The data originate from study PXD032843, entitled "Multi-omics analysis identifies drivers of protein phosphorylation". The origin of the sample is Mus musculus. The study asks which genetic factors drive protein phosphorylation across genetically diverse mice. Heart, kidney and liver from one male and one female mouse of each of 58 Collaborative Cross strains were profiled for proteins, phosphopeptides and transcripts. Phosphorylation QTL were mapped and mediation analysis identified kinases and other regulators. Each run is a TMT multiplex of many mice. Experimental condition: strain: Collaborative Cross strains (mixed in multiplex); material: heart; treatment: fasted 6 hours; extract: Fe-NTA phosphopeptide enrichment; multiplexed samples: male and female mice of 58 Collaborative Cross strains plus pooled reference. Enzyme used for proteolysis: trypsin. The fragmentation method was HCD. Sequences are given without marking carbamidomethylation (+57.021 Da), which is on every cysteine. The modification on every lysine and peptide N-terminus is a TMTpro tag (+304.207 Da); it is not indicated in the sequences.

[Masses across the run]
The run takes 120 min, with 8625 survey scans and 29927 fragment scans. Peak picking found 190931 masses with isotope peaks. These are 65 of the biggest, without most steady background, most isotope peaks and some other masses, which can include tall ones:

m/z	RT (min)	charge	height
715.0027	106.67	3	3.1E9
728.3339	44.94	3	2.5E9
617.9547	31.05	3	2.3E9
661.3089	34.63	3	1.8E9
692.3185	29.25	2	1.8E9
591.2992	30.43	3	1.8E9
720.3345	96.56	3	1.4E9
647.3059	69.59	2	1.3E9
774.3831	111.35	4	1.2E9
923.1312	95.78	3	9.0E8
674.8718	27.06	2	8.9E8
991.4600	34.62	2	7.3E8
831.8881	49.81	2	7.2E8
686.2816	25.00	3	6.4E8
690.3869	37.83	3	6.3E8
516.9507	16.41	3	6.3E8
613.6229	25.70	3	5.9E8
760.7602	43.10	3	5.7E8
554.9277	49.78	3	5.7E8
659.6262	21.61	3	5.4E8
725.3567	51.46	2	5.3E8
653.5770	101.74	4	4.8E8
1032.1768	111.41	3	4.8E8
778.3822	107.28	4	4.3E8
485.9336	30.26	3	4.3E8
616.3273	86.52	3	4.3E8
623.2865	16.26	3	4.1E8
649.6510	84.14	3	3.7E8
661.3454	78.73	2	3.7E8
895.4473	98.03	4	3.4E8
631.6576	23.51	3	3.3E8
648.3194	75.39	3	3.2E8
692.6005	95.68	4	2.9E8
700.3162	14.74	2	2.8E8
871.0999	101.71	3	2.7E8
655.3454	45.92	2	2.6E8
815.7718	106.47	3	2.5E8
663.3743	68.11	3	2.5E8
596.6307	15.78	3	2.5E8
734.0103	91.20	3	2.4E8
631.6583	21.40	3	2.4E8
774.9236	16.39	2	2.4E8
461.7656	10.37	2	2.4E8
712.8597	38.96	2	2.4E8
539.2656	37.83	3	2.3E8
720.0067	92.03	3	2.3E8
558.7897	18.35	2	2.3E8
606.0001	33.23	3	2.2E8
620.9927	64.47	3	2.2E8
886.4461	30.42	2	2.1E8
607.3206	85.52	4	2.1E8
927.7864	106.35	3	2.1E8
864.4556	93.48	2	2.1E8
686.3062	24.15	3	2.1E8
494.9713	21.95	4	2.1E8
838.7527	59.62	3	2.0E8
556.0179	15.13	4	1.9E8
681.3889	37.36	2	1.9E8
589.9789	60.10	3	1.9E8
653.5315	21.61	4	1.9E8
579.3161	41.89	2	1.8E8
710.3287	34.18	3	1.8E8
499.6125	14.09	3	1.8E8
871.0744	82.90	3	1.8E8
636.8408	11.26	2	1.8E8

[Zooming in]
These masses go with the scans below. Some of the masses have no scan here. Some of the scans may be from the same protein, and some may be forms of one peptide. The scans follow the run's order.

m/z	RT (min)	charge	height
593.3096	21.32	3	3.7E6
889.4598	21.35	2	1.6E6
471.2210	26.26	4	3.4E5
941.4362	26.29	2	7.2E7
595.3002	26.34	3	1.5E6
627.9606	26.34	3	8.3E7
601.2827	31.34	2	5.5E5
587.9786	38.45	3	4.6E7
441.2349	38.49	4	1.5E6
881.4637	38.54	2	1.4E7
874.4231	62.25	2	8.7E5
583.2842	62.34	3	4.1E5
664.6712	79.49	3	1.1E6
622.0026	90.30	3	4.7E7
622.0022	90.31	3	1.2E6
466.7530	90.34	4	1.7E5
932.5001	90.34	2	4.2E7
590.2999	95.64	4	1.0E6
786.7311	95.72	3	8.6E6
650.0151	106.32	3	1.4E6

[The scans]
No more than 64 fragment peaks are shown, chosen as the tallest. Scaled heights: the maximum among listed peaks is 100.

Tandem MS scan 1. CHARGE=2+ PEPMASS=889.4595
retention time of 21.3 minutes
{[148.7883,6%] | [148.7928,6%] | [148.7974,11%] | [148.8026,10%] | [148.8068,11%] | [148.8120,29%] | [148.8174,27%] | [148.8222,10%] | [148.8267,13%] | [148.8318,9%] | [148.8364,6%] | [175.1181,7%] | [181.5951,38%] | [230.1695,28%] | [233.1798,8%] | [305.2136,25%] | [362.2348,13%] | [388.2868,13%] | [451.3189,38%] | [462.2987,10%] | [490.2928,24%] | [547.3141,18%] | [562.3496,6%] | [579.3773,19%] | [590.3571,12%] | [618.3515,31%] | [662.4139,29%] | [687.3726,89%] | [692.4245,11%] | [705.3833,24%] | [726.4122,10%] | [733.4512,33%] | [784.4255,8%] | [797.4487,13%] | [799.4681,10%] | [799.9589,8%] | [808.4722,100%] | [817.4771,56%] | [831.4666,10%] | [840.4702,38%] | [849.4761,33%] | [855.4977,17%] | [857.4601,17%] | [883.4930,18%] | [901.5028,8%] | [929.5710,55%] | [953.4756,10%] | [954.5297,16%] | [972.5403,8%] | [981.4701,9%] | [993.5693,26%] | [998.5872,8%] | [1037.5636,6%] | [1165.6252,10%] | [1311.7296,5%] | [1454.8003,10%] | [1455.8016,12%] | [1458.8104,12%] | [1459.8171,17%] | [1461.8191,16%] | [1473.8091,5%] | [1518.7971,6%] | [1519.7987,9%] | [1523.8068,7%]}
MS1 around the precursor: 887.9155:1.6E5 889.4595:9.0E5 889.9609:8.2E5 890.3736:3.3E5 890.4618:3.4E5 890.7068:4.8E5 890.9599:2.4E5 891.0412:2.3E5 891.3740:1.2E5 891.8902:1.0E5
Proposed sequence: GQGAS[Phospho]PVAM[Oxidation]QK
Chance of being right: 0.99
From: Vinculin (Vcl, Q64727)
Peak identities:
687.37: b5-H3PO4
929.57: y6-CH4SO
451.32: y1
840.47: parent-H3PO4(2+)
733.45: y4-CH4SO
618.35: b4
662.41: y3-CH4SO
993.57: y6
305.21: intact tag
490.29: b2
579.38: y2
547.31: b3
883.49: b7-H3PO4
857.46: parent-CH4SO(2+)
954.53: b8-H3PO4
797.45: y4
362.23: b1
590.36: a4
462.30: a2
953.48: a7
726.41: y3
981.47: b7
784.43: b6-H3PO4
562.35: y2-NH3

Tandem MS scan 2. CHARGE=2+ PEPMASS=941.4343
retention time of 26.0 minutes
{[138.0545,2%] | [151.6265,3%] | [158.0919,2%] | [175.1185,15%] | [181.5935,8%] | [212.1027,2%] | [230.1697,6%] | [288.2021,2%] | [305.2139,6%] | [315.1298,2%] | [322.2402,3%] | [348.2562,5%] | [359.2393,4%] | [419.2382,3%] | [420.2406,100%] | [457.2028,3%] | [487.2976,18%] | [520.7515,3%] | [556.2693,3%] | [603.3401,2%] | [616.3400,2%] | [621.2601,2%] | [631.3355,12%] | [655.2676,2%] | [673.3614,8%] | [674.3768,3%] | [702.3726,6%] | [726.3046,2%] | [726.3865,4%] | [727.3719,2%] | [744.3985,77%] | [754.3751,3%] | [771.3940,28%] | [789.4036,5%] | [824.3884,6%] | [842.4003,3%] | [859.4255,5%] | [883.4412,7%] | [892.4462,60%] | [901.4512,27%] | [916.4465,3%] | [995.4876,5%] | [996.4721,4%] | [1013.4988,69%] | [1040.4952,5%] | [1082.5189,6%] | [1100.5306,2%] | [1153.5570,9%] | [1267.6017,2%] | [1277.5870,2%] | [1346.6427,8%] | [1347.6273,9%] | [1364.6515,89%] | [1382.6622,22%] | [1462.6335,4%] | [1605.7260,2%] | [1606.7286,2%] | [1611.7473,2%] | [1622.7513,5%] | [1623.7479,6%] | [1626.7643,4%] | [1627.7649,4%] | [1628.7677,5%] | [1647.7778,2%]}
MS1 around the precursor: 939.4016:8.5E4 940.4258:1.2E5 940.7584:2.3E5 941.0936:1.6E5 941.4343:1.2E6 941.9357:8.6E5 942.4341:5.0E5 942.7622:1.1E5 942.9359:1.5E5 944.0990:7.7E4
Proposed sequence: DPNAS[Phospho]PGDAGEQAIR
Chance of being right: 0.99
From: Vinculin (Vcl, Q64727)
Peak identities:
420.24: b1
1364.65: y14-H3PO4
744.40: y7
1013.50: y10
892.45: parent-H3PO4(2+)
771.39: b5-H3PO4
487.30: y4
175.12: y1
631.34: b3
1153.56: y12-H3PO4
673.36: y6
702.37: b4
1082.52: y11-H3PO4
305.21: intact tag
1040.50: b8-H3PO4
995.49: y10-H2O
859.43: y8
359.24: y3
1462.63: y14
726.39: y7-H2O
996.47: y10-NH3
674.38: a4
916.45: y9
842.40: y8-NH3
1267.60: y13-H3PO4
288.20: y2
727.37: y7-NH3
212.10: int. PN
315.13: int. GEQ
158.09: y1-NH3
616.34: y5
603.34: a3

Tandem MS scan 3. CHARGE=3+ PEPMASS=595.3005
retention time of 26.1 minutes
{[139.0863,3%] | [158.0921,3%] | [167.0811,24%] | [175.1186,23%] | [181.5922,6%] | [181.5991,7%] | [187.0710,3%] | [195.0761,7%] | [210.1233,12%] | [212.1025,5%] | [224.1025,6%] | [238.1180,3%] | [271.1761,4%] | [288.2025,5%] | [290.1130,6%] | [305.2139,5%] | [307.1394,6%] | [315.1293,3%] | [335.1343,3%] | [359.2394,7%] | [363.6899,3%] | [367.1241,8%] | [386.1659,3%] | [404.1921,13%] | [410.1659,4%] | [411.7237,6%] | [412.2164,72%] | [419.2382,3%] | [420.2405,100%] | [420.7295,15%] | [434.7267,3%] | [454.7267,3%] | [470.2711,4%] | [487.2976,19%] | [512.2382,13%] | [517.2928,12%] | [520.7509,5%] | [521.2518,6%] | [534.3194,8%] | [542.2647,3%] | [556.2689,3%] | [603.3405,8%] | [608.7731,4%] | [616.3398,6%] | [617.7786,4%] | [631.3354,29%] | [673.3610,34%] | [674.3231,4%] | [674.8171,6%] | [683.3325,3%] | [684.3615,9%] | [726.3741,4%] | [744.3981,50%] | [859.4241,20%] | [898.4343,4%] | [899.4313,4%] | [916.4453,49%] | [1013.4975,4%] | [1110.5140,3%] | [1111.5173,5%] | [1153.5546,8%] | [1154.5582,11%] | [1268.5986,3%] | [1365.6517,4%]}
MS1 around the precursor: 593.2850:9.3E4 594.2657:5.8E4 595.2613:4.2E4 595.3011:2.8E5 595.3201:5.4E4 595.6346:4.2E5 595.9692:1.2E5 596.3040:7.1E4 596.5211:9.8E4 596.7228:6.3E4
Compared with scan 2, this peptide measures about 97.97 Da lighter. Recurring here: that scan's y3, y4, y5, y6, y7, y8, y9 and y10.
Proposed sequence: DPNAS[Dehydrated]PGDAGEQAIR
Chance of being right: 0.55
From: Vinculin (Vcl, Q64727), if the peptide is right
Peak identities:
420.24: b1
744.40: y7
916.45: y9
673.36: y6
631.34: b3
167.08: int. S[Dehydrated]P
175.12: y1
859.42: y8
487.30: y4
517.29: b2
684.36: b4-H2O
603.34: a3
1153.55: y12
359.24: y3
224.10: int. S[Dehydrated]PG
616.34: y5
212.10: int. PN
288.20: y2
305.21: intact tag
1013.50: y10
898.43: y9-H2O
271.18: y2-NH3
470.27: y4-NH3
674.32: y14-NH3(2+)
386.17: int. AGEQ
158.09: y1-NH3
315.13: int. GEQ
238.12: int. AS[Dehydrated]P
139.09: int. S[Dehydrated]P-CO
187.07: int. DA

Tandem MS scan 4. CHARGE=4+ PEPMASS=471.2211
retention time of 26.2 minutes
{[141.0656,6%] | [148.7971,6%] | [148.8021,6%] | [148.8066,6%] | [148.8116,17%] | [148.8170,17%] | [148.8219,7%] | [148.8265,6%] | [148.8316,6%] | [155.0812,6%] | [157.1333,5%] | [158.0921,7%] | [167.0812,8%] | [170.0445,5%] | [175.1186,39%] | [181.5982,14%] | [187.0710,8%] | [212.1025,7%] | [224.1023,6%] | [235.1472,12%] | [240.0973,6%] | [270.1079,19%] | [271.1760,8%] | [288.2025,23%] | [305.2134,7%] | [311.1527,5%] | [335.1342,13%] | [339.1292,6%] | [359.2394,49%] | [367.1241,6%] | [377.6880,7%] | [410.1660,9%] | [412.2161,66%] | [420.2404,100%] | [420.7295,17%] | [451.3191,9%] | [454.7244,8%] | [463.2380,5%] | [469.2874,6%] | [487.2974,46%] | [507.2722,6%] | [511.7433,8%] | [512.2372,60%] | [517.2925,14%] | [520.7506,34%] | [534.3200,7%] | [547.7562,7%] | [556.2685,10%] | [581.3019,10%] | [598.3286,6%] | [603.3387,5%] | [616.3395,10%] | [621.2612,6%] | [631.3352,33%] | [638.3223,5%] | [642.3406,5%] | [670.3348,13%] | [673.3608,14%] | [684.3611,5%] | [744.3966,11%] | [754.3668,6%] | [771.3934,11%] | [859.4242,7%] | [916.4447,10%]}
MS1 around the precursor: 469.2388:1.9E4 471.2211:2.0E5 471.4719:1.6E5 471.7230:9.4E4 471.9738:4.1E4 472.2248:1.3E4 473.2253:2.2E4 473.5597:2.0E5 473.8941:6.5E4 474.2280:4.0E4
Same neutral mass as scan 2, at another charge and at about the same time. Recurring here: scan 2's y2, y3, y4, y5, y6, y7, y8 and y9.
Proposed sequence: DPNAS[Phospho]PGDAGEQAIR
Chance of being right: 0.99
From: Vinculin (Vcl, Q64727)
Peak identities:
420.24: b1
359.24: y3
487.30: y4
175.12: y1
631.34: b3
288.20: y2
270.11: int. PGD
673.36: y6
517.29: b2
744.40: y7
771.39: b5-H3PO4
616.34: y5
916.44: y9
271.18: y2-NH3
187.07: int. DA
158.09: y1-NH3
212.10: int. PN
859.42: y8
305.21: intact tag
469.29: y4-H2O
155.08: int. PG
598.33: y5-H2O
603.34: a3
684.36: b4-H2O

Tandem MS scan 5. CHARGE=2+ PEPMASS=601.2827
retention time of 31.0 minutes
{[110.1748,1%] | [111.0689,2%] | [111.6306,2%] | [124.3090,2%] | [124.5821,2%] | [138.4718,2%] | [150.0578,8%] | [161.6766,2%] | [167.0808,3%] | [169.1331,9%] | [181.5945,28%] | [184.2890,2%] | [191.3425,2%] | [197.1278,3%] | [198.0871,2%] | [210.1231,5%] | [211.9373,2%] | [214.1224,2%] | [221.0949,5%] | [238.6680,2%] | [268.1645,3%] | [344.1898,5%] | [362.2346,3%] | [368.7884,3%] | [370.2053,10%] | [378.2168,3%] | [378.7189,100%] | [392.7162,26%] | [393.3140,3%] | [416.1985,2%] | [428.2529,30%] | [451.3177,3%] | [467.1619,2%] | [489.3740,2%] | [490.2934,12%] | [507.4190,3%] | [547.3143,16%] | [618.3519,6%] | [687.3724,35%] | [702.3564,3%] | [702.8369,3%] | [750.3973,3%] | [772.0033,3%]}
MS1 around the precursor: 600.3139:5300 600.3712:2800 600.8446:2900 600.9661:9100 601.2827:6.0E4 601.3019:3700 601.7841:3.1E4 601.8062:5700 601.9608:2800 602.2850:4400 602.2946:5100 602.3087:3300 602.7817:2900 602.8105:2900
Relative to scan 1, this peptide measures about 576.35 Da lighter. Recurring here: scan 1's b1, b2, b3 and b4. Moved by the same mass: scan 1's y3 to 150.06 (y1 here), y4 to 221.09 (y2 here).
Proposed sequence: GQGAS[Phospho]PVAM
Chance of being right: 0.99
From: Vinculin (Vcl, Q64727)
Peak identities:
687.37: b5-H3PO4
547.31: b3
490.29: b2
150.06: y1
618.35: b4
221.09: y2
362.23: b1
268.16: int. PVA

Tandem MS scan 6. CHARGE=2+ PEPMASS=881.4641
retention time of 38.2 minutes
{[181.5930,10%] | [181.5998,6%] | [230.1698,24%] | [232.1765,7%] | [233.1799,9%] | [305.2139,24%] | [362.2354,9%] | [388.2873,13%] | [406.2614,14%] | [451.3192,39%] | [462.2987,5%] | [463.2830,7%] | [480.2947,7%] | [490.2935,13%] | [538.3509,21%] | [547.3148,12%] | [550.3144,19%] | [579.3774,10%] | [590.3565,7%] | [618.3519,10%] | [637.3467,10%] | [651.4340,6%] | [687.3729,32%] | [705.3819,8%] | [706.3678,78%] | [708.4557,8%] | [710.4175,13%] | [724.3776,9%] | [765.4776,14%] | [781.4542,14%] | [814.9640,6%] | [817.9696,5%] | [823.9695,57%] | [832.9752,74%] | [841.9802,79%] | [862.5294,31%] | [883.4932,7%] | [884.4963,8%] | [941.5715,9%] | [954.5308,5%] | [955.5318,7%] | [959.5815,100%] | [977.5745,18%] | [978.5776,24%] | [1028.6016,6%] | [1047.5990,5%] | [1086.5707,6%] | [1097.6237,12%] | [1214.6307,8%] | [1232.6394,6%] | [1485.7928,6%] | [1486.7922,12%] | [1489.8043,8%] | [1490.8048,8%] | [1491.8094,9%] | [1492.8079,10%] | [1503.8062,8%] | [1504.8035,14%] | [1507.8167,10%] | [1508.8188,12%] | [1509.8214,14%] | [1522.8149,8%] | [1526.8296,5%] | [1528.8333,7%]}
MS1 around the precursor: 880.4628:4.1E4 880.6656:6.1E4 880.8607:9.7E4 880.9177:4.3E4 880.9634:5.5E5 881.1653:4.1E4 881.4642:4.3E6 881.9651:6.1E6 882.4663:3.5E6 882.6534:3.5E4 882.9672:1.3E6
Against scan 1, this peptide measures about 15.99 Da lighter. Recurring here: scan 1's b1, b2, b3, b4, y1 and y2. Moved by the same mass: scan 1's y3 to 710.42, y4 to 781.45, y6 to 977.57.
Proposed sequence: GQGAS[Phospho]PVAMQK
Chance of being right: 0.99
From: Vinculin (Vcl, Q64727)
Peak identities:
451.32: y1
687.37: b5-H3PO4
305.21: intact tag
977.57: y6
781.45: y4
490.29: b2
710.42: y3
547.31: b3
618.35: b4
579.38: y2
362.24: b1
590.36: a4
883.49: b7-H3PO4
462.30: a2
954.53: b8-H3PO4

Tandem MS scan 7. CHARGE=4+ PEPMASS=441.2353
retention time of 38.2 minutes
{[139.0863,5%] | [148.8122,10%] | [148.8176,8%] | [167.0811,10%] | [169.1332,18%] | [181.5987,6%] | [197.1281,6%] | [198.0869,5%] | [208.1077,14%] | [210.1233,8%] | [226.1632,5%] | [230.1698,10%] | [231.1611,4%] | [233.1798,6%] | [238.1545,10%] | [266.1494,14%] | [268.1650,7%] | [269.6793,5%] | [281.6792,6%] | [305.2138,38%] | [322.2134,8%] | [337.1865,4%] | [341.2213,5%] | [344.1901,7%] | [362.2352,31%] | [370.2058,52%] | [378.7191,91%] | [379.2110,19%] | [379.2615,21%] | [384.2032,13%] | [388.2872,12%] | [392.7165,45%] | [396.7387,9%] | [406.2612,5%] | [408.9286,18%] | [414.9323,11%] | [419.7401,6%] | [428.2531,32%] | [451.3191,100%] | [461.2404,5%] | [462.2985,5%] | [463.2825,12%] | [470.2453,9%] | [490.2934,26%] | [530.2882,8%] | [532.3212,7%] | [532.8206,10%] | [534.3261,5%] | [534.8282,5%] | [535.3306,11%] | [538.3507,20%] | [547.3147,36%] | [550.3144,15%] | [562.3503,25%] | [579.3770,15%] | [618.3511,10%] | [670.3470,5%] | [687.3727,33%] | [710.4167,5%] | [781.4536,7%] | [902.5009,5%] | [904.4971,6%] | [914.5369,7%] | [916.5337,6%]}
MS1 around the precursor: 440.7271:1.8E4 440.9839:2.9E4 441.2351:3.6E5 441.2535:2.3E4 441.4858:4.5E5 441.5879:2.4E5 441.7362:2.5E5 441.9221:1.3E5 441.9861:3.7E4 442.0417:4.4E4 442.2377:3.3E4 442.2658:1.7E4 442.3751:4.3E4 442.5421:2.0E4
Same neutral mass as scan 6, in a different charge state and at about the same time. Recurring here: scan 6's b1, b2, b3, b4, y1, y2, y3 and y4.
Proposed sequence: GQGAS[Phospho]PVAMQK
Chance of being right: 0.99
From: Vinculin (Vcl, Q64727)
Peak identities:
451.32: y1
305.21: intact tag
547.31: b3
687.37: b5-H3PO4
362.24: b1
490.29: b2
562.35: y2-NH3
579.38: y2
618.35: b4
530.29: b3-NH3
781.45: y4
268.17: int. PVA
281.68: y2-NH3(2+)
462.30: a2
226.16: y1(2+)
710.42: y3

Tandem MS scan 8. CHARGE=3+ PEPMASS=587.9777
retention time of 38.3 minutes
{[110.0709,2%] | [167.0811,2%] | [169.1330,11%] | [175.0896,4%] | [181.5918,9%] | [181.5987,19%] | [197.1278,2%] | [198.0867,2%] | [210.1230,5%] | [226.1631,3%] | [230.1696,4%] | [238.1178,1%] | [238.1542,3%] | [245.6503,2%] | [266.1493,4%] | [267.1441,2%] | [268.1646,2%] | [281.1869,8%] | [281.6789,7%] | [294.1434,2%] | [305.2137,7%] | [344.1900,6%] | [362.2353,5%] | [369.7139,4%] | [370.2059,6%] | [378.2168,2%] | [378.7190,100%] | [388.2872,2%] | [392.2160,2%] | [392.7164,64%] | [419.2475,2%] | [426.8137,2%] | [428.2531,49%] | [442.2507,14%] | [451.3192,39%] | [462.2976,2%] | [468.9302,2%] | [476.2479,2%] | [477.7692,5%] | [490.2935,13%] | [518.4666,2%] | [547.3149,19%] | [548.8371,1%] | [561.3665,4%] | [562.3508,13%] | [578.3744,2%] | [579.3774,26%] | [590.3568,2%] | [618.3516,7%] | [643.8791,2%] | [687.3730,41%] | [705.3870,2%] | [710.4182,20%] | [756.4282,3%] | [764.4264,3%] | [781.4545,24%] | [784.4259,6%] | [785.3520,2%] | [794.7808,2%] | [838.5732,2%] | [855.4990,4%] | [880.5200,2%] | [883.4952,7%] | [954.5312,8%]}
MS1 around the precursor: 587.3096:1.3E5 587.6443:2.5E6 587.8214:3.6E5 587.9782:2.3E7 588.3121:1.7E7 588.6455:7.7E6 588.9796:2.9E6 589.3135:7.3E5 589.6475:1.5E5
The same neutral mass as scan 7, in a different charge state and at about the same time. Shared peaks include that scan's b2, b3, b4, y1, y1(2+), y2, y3 and y4.
Proposed sequence: GQGAS[Phospho]PVAMQK
Chance of being right: 0.99
From: Vinculin (Vcl, Q64727)
Peak identities:
687.37: b5-H3PO4
451.32: y1
579.38: y2
781.45: y4
710.42: y3
547.31: b3
562.35: y2-NH3
490.29: b2
954.53: b8-H3PO4
618.35: b4
883.50: b7-H3PO4
305.21: intact tag
281.68: y2-NH3(2+)
784.43: b6-H3PO4
362.24: b1
561.37: y2-H2O
764.43: y4-NH3
226.16: y1(2+)
590.36: a4
268.16: int. PVA
462.30: a2
785.35: b5
880.52: y5

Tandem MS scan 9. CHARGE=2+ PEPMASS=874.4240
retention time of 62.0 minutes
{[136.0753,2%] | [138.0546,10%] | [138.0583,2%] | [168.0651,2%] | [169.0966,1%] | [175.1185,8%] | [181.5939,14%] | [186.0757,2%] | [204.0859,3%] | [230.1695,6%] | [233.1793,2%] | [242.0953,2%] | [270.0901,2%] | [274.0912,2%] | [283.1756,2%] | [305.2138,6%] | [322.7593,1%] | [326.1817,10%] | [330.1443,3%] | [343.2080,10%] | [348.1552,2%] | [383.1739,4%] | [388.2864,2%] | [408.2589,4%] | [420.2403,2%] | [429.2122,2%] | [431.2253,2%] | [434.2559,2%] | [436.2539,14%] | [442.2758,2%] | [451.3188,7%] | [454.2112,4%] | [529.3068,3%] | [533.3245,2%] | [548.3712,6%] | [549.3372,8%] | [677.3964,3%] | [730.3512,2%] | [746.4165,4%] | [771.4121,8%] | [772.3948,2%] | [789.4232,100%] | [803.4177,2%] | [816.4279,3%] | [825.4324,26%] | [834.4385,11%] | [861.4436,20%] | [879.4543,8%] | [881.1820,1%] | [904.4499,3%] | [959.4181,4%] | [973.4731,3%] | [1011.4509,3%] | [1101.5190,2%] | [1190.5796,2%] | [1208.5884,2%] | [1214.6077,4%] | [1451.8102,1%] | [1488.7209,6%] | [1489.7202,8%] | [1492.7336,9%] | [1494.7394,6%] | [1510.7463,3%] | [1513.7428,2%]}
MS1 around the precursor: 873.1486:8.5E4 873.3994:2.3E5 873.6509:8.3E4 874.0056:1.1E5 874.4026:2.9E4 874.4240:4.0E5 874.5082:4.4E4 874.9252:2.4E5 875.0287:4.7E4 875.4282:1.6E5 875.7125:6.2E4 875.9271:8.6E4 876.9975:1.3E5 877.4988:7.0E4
Proposed sequence: MLQS[Phospho]DPYSVPAR
Chance of being right: 0.99
From: Vinculin (Vcl, Q64727)
Peak identities:
789.42: y7
825.43: parent-H3PO4(2+)
861.44: b5-H3PO4
436.25: b1
326.18: y3-NH3
343.21: y3
175.12: y1
549.34: b2
771.41: y7-H2O
305.21: intact tag
1214.61: y11-H3PO4
408.26: a1
746.42: b4-H3PO4
959.42: b5
904.45: y8
677.40: b3
973.47: y9-H3PO4
330.14: int. PYS-H2O
529.31: y5
772.39: y7-NH3
348.16: int. PYS
1208.59: b8-H3PO4
136.08: Imm-Y
442.28: y4
169.10: int. PA

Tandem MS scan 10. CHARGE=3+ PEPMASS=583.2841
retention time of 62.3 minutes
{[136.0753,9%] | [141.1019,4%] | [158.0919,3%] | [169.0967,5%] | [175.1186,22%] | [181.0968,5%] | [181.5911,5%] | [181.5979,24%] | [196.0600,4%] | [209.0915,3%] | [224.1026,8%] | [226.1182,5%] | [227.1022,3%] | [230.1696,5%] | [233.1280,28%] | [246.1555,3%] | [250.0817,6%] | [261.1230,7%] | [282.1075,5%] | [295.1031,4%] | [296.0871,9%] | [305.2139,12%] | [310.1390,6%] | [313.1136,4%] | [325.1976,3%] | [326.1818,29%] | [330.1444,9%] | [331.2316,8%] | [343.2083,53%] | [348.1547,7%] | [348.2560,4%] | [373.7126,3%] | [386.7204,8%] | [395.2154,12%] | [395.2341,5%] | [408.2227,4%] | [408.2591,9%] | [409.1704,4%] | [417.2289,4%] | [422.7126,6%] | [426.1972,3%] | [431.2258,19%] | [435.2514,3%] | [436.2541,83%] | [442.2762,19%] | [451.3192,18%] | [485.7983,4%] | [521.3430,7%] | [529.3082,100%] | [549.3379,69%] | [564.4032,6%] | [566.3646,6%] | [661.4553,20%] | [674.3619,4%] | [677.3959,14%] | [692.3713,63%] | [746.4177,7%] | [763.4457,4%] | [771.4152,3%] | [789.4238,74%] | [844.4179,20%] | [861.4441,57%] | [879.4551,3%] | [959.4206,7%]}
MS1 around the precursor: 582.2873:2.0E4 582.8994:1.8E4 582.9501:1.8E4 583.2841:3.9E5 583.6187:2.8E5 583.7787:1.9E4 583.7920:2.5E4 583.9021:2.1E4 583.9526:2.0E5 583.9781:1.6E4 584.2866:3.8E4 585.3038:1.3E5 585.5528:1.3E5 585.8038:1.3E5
Same neutral mass as scan 9, at another charge and at about the same time. Recurring here: that scan's b2, b3, b5, y1, y3, y4, y5 and y7.
Proposed sequence: MLQS[Phospho]DPYSVPAR
Chance of being right: 0.99
From: Vinculin (Vcl, Q64727)
Peak identities:
529.31: y5
436.25: b1
789.42: y7
549.34: b2
692.37: y6
861.44: b5-H3PO4
343.21: y3
326.18: y3-NH3
233.13: int. PY-CO
175.12: y1
442.28: y4
677.40: b3
305.21: intact tag
395.22: y7(2+)
136.08: Imm-Y
330.14: int. PYS-H2O
408.26: a1
746.42: b4-H3PO4
521.34: a2
959.42: b5
348.15: int. PYS
261.12: int. PY
169.10: int. PA
674.36: y6-H2O
141.10: int. PA-CO
325.20: y3-H2O
246.16: y2
771.42: y7-H2O
158.09: y1-NH3

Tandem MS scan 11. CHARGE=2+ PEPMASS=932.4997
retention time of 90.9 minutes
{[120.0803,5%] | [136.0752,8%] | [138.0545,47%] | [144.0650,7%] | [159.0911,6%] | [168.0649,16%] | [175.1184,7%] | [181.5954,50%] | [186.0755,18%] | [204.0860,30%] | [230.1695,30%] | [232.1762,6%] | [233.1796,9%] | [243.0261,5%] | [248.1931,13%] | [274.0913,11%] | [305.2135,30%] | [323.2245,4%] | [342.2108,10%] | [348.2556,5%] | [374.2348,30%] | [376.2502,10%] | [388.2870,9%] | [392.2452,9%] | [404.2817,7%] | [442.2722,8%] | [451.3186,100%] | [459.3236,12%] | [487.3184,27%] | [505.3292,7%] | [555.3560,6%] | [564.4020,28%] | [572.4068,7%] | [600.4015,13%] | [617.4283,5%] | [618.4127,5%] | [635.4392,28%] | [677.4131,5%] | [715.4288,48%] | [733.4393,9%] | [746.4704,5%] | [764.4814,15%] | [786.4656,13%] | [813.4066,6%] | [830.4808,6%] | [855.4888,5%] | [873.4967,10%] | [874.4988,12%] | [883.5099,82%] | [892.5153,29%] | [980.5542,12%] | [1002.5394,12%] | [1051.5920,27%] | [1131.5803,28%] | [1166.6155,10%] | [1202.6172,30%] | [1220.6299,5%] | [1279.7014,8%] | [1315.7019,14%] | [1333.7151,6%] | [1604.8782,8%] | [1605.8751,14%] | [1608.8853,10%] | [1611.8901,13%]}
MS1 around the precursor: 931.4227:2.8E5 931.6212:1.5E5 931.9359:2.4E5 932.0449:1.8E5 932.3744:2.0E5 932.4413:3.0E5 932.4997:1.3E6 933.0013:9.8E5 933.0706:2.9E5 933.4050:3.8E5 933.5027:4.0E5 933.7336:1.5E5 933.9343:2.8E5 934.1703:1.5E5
Proposed sequence: S[Phospho]LLDASEEAIK
Chance of being right: 0.99
From: Vinculin (Vcl, Q64727)
Peak identities:
451.32: y1
883.51: parent-H3PO4(2+)
715.43: b4-H3PO4
305.21: intact tag
1202.62: b9-H3PO4
1131.58: b8-H3PO4
635.44: y3
564.40: y2
487.32: b2-H3PO4
1051.59: y7
764.48: y4
1315.70: b10-H3PO4
600.40: b3-H3PO4
786.47: b5-H3PO4
1002.54: b7-H3PO4
980.55: y6
1166.62: y8
873.50: b6-H3PO4
1279.70: y9
813.41: b4
617.43: y3-H2O
618.41: y3-NH3
746.47: y4-H2O

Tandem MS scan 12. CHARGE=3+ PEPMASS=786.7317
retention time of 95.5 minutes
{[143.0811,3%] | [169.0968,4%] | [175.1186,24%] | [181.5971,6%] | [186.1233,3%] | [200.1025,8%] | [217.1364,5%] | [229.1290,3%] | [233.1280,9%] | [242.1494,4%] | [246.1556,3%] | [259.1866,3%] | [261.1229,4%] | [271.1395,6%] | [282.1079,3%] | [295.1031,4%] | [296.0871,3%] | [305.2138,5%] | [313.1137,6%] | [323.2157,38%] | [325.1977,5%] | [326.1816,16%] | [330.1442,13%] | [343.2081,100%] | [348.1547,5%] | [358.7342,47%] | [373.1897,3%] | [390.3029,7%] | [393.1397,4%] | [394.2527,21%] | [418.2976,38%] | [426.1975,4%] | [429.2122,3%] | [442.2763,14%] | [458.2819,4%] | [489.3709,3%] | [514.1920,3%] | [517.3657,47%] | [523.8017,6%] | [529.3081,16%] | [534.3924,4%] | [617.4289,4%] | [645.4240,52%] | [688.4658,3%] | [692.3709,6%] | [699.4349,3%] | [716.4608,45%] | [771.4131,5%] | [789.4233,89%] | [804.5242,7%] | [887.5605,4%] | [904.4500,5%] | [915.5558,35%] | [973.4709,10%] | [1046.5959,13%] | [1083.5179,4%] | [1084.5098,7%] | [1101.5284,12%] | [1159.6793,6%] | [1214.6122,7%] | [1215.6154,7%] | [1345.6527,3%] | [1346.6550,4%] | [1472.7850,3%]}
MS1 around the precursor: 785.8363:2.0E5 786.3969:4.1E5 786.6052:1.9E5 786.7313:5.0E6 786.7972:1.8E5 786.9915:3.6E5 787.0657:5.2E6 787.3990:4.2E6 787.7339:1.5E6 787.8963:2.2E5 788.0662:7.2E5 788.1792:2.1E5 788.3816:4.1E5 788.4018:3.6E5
Against scan 9, this peptide measures about 610.34 Da heavier. Recurring here: that scan's y1, y3, y4, y5, y7 and y8. Shifted by that mass: scan 9's b1 to 1046.60 (b7 here), b2 to 1159.68 (b8 here).
Proposed sequence: LVQAAQMLQS[Phospho]DPYSVPAR
Chance of being right: 0.99
From: Vinculin (Vcl, Q64727)
Peak identities:
343.21: y3
789.42: y7
645.42: b3
517.37: b2
716.46: b4
418.30: b1
915.56: b6
175.12: y1
326.18: y3-NH3
529.31: y5
442.28: y4
1046.60: b7
330.14: int. PYS-H2O
1101.53: y10-H3PO4
973.47: y9-H3PO4
233.13: int. PY-CO
200.10: int. QA
1215.62: y11-H3PO4 13C
390.30: a1
1214.61: y11-H3PO4
1159.68: b8
692.37: y6
271.14: int. QAA
348.15: int. PYS
325.20: y3-H2O
904.45: y8
305.21: intact tag
771.41: y7-H2O
169.10: int. PA
887.56: a6
1346.66: y12-H3PO4 13C
261.12: int. PY
617.43: a3
242.15: int. LQ
688.47: a4
143.08: int. AA
229.13: y2-NH3
246.16: y2
373.19: int. QML
489.37: a2
1345.65: y12-H3PO4
699.43: b4-NH3

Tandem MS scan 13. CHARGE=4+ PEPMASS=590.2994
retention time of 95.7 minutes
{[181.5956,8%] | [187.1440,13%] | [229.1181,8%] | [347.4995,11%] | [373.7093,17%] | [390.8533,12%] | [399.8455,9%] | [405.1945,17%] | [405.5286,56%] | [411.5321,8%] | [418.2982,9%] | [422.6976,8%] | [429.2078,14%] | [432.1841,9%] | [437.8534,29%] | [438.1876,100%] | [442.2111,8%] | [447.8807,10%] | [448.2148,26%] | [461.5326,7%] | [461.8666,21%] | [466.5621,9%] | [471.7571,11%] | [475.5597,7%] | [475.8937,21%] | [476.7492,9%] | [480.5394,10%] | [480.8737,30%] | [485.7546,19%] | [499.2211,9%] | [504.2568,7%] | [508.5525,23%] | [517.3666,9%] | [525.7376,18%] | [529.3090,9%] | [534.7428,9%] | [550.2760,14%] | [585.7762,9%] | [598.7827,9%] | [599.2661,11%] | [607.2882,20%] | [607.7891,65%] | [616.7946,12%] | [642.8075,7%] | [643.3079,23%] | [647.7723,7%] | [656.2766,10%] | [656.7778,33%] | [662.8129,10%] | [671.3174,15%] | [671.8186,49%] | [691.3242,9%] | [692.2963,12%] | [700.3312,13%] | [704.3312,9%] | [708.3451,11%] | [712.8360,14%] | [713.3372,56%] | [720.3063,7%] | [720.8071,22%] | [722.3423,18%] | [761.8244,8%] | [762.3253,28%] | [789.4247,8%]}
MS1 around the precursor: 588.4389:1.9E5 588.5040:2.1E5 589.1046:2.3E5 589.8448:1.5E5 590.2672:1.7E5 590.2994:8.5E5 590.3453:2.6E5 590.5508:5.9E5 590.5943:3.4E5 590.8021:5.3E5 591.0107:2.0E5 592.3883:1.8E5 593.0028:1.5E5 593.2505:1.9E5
Proposed sequence: LVQAAQMLQSDPY[Phospho]SVPAR
Chance of being right: 0.25
Could also be: LVQAAQMLQS[Phospho]DPYSVPAR (0.20); PGT[Phospho]PESPLLDAPFSRAYR (0.15)
From: Vinculin (Vcl, Q64727), if the peptide is right
Peak identities, taking the likeliest candidate:
418.30: b1
529.31: y5
517.37: b2

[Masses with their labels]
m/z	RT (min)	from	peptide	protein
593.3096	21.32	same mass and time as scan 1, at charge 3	GQGAS[Phospho]PVAM[Oxidation]QK	Vcl
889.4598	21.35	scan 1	GQGAS[Phospho]PVAM[Oxidation]QK	Vcl
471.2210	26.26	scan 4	DPNAS[Phospho]PGDAGEQAIR	Vcl
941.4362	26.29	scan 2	DPNAS[Phospho]PGDAGEQAIR	Vcl
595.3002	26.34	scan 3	DPNAS[Dehydrated]PGDAGEQAIR (uncertain)	Vcl, if the peptide is right
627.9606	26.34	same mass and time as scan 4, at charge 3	DPNAS[Phospho]PGDAGEQAIR	Vcl
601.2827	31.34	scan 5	GQGAS[Phospho]PVAM	Vcl
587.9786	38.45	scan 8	GQGAS[Phospho]PVAMQK	Vcl
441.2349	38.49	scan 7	GQGAS[Phospho]PVAMQK	Vcl
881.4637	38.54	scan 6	GQGAS[Phospho]PVAMQK	Vcl
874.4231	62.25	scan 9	MLQS[Phospho]DPYSVPAR	Vcl
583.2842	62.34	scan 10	MLQS[Phospho]DPYSVPAR	Vcl
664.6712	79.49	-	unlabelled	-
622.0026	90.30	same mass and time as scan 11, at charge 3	S[Phospho]LLDASEEAIK	Vcl
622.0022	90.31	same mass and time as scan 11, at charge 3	S[Phospho]LLDASEEAIK	Vcl
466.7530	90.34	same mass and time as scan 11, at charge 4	S[Phospho]LLDASEEAIK	Vcl
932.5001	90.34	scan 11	S[Phospho]LLDASEEAIK	Vcl
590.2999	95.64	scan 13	LVQAAQMLQSDPY[Phospho]SVPAR (only a guess)	Vcl, if the peptide is right
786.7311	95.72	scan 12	LVQAAQMLQS[Phospho]DPYSVPAR	Vcl
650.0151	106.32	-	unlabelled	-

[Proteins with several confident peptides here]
- Scans 1, 2, 4, 5, 6, 7, 8, 9, 10, 11 and 12: 6 peptides of Vinculin (Vcl, Q64727). These scans cover residues 88-105, 286-300, 342-352 and 721-731 of its 1066 residues. Scans 3 and 13 may belong here too.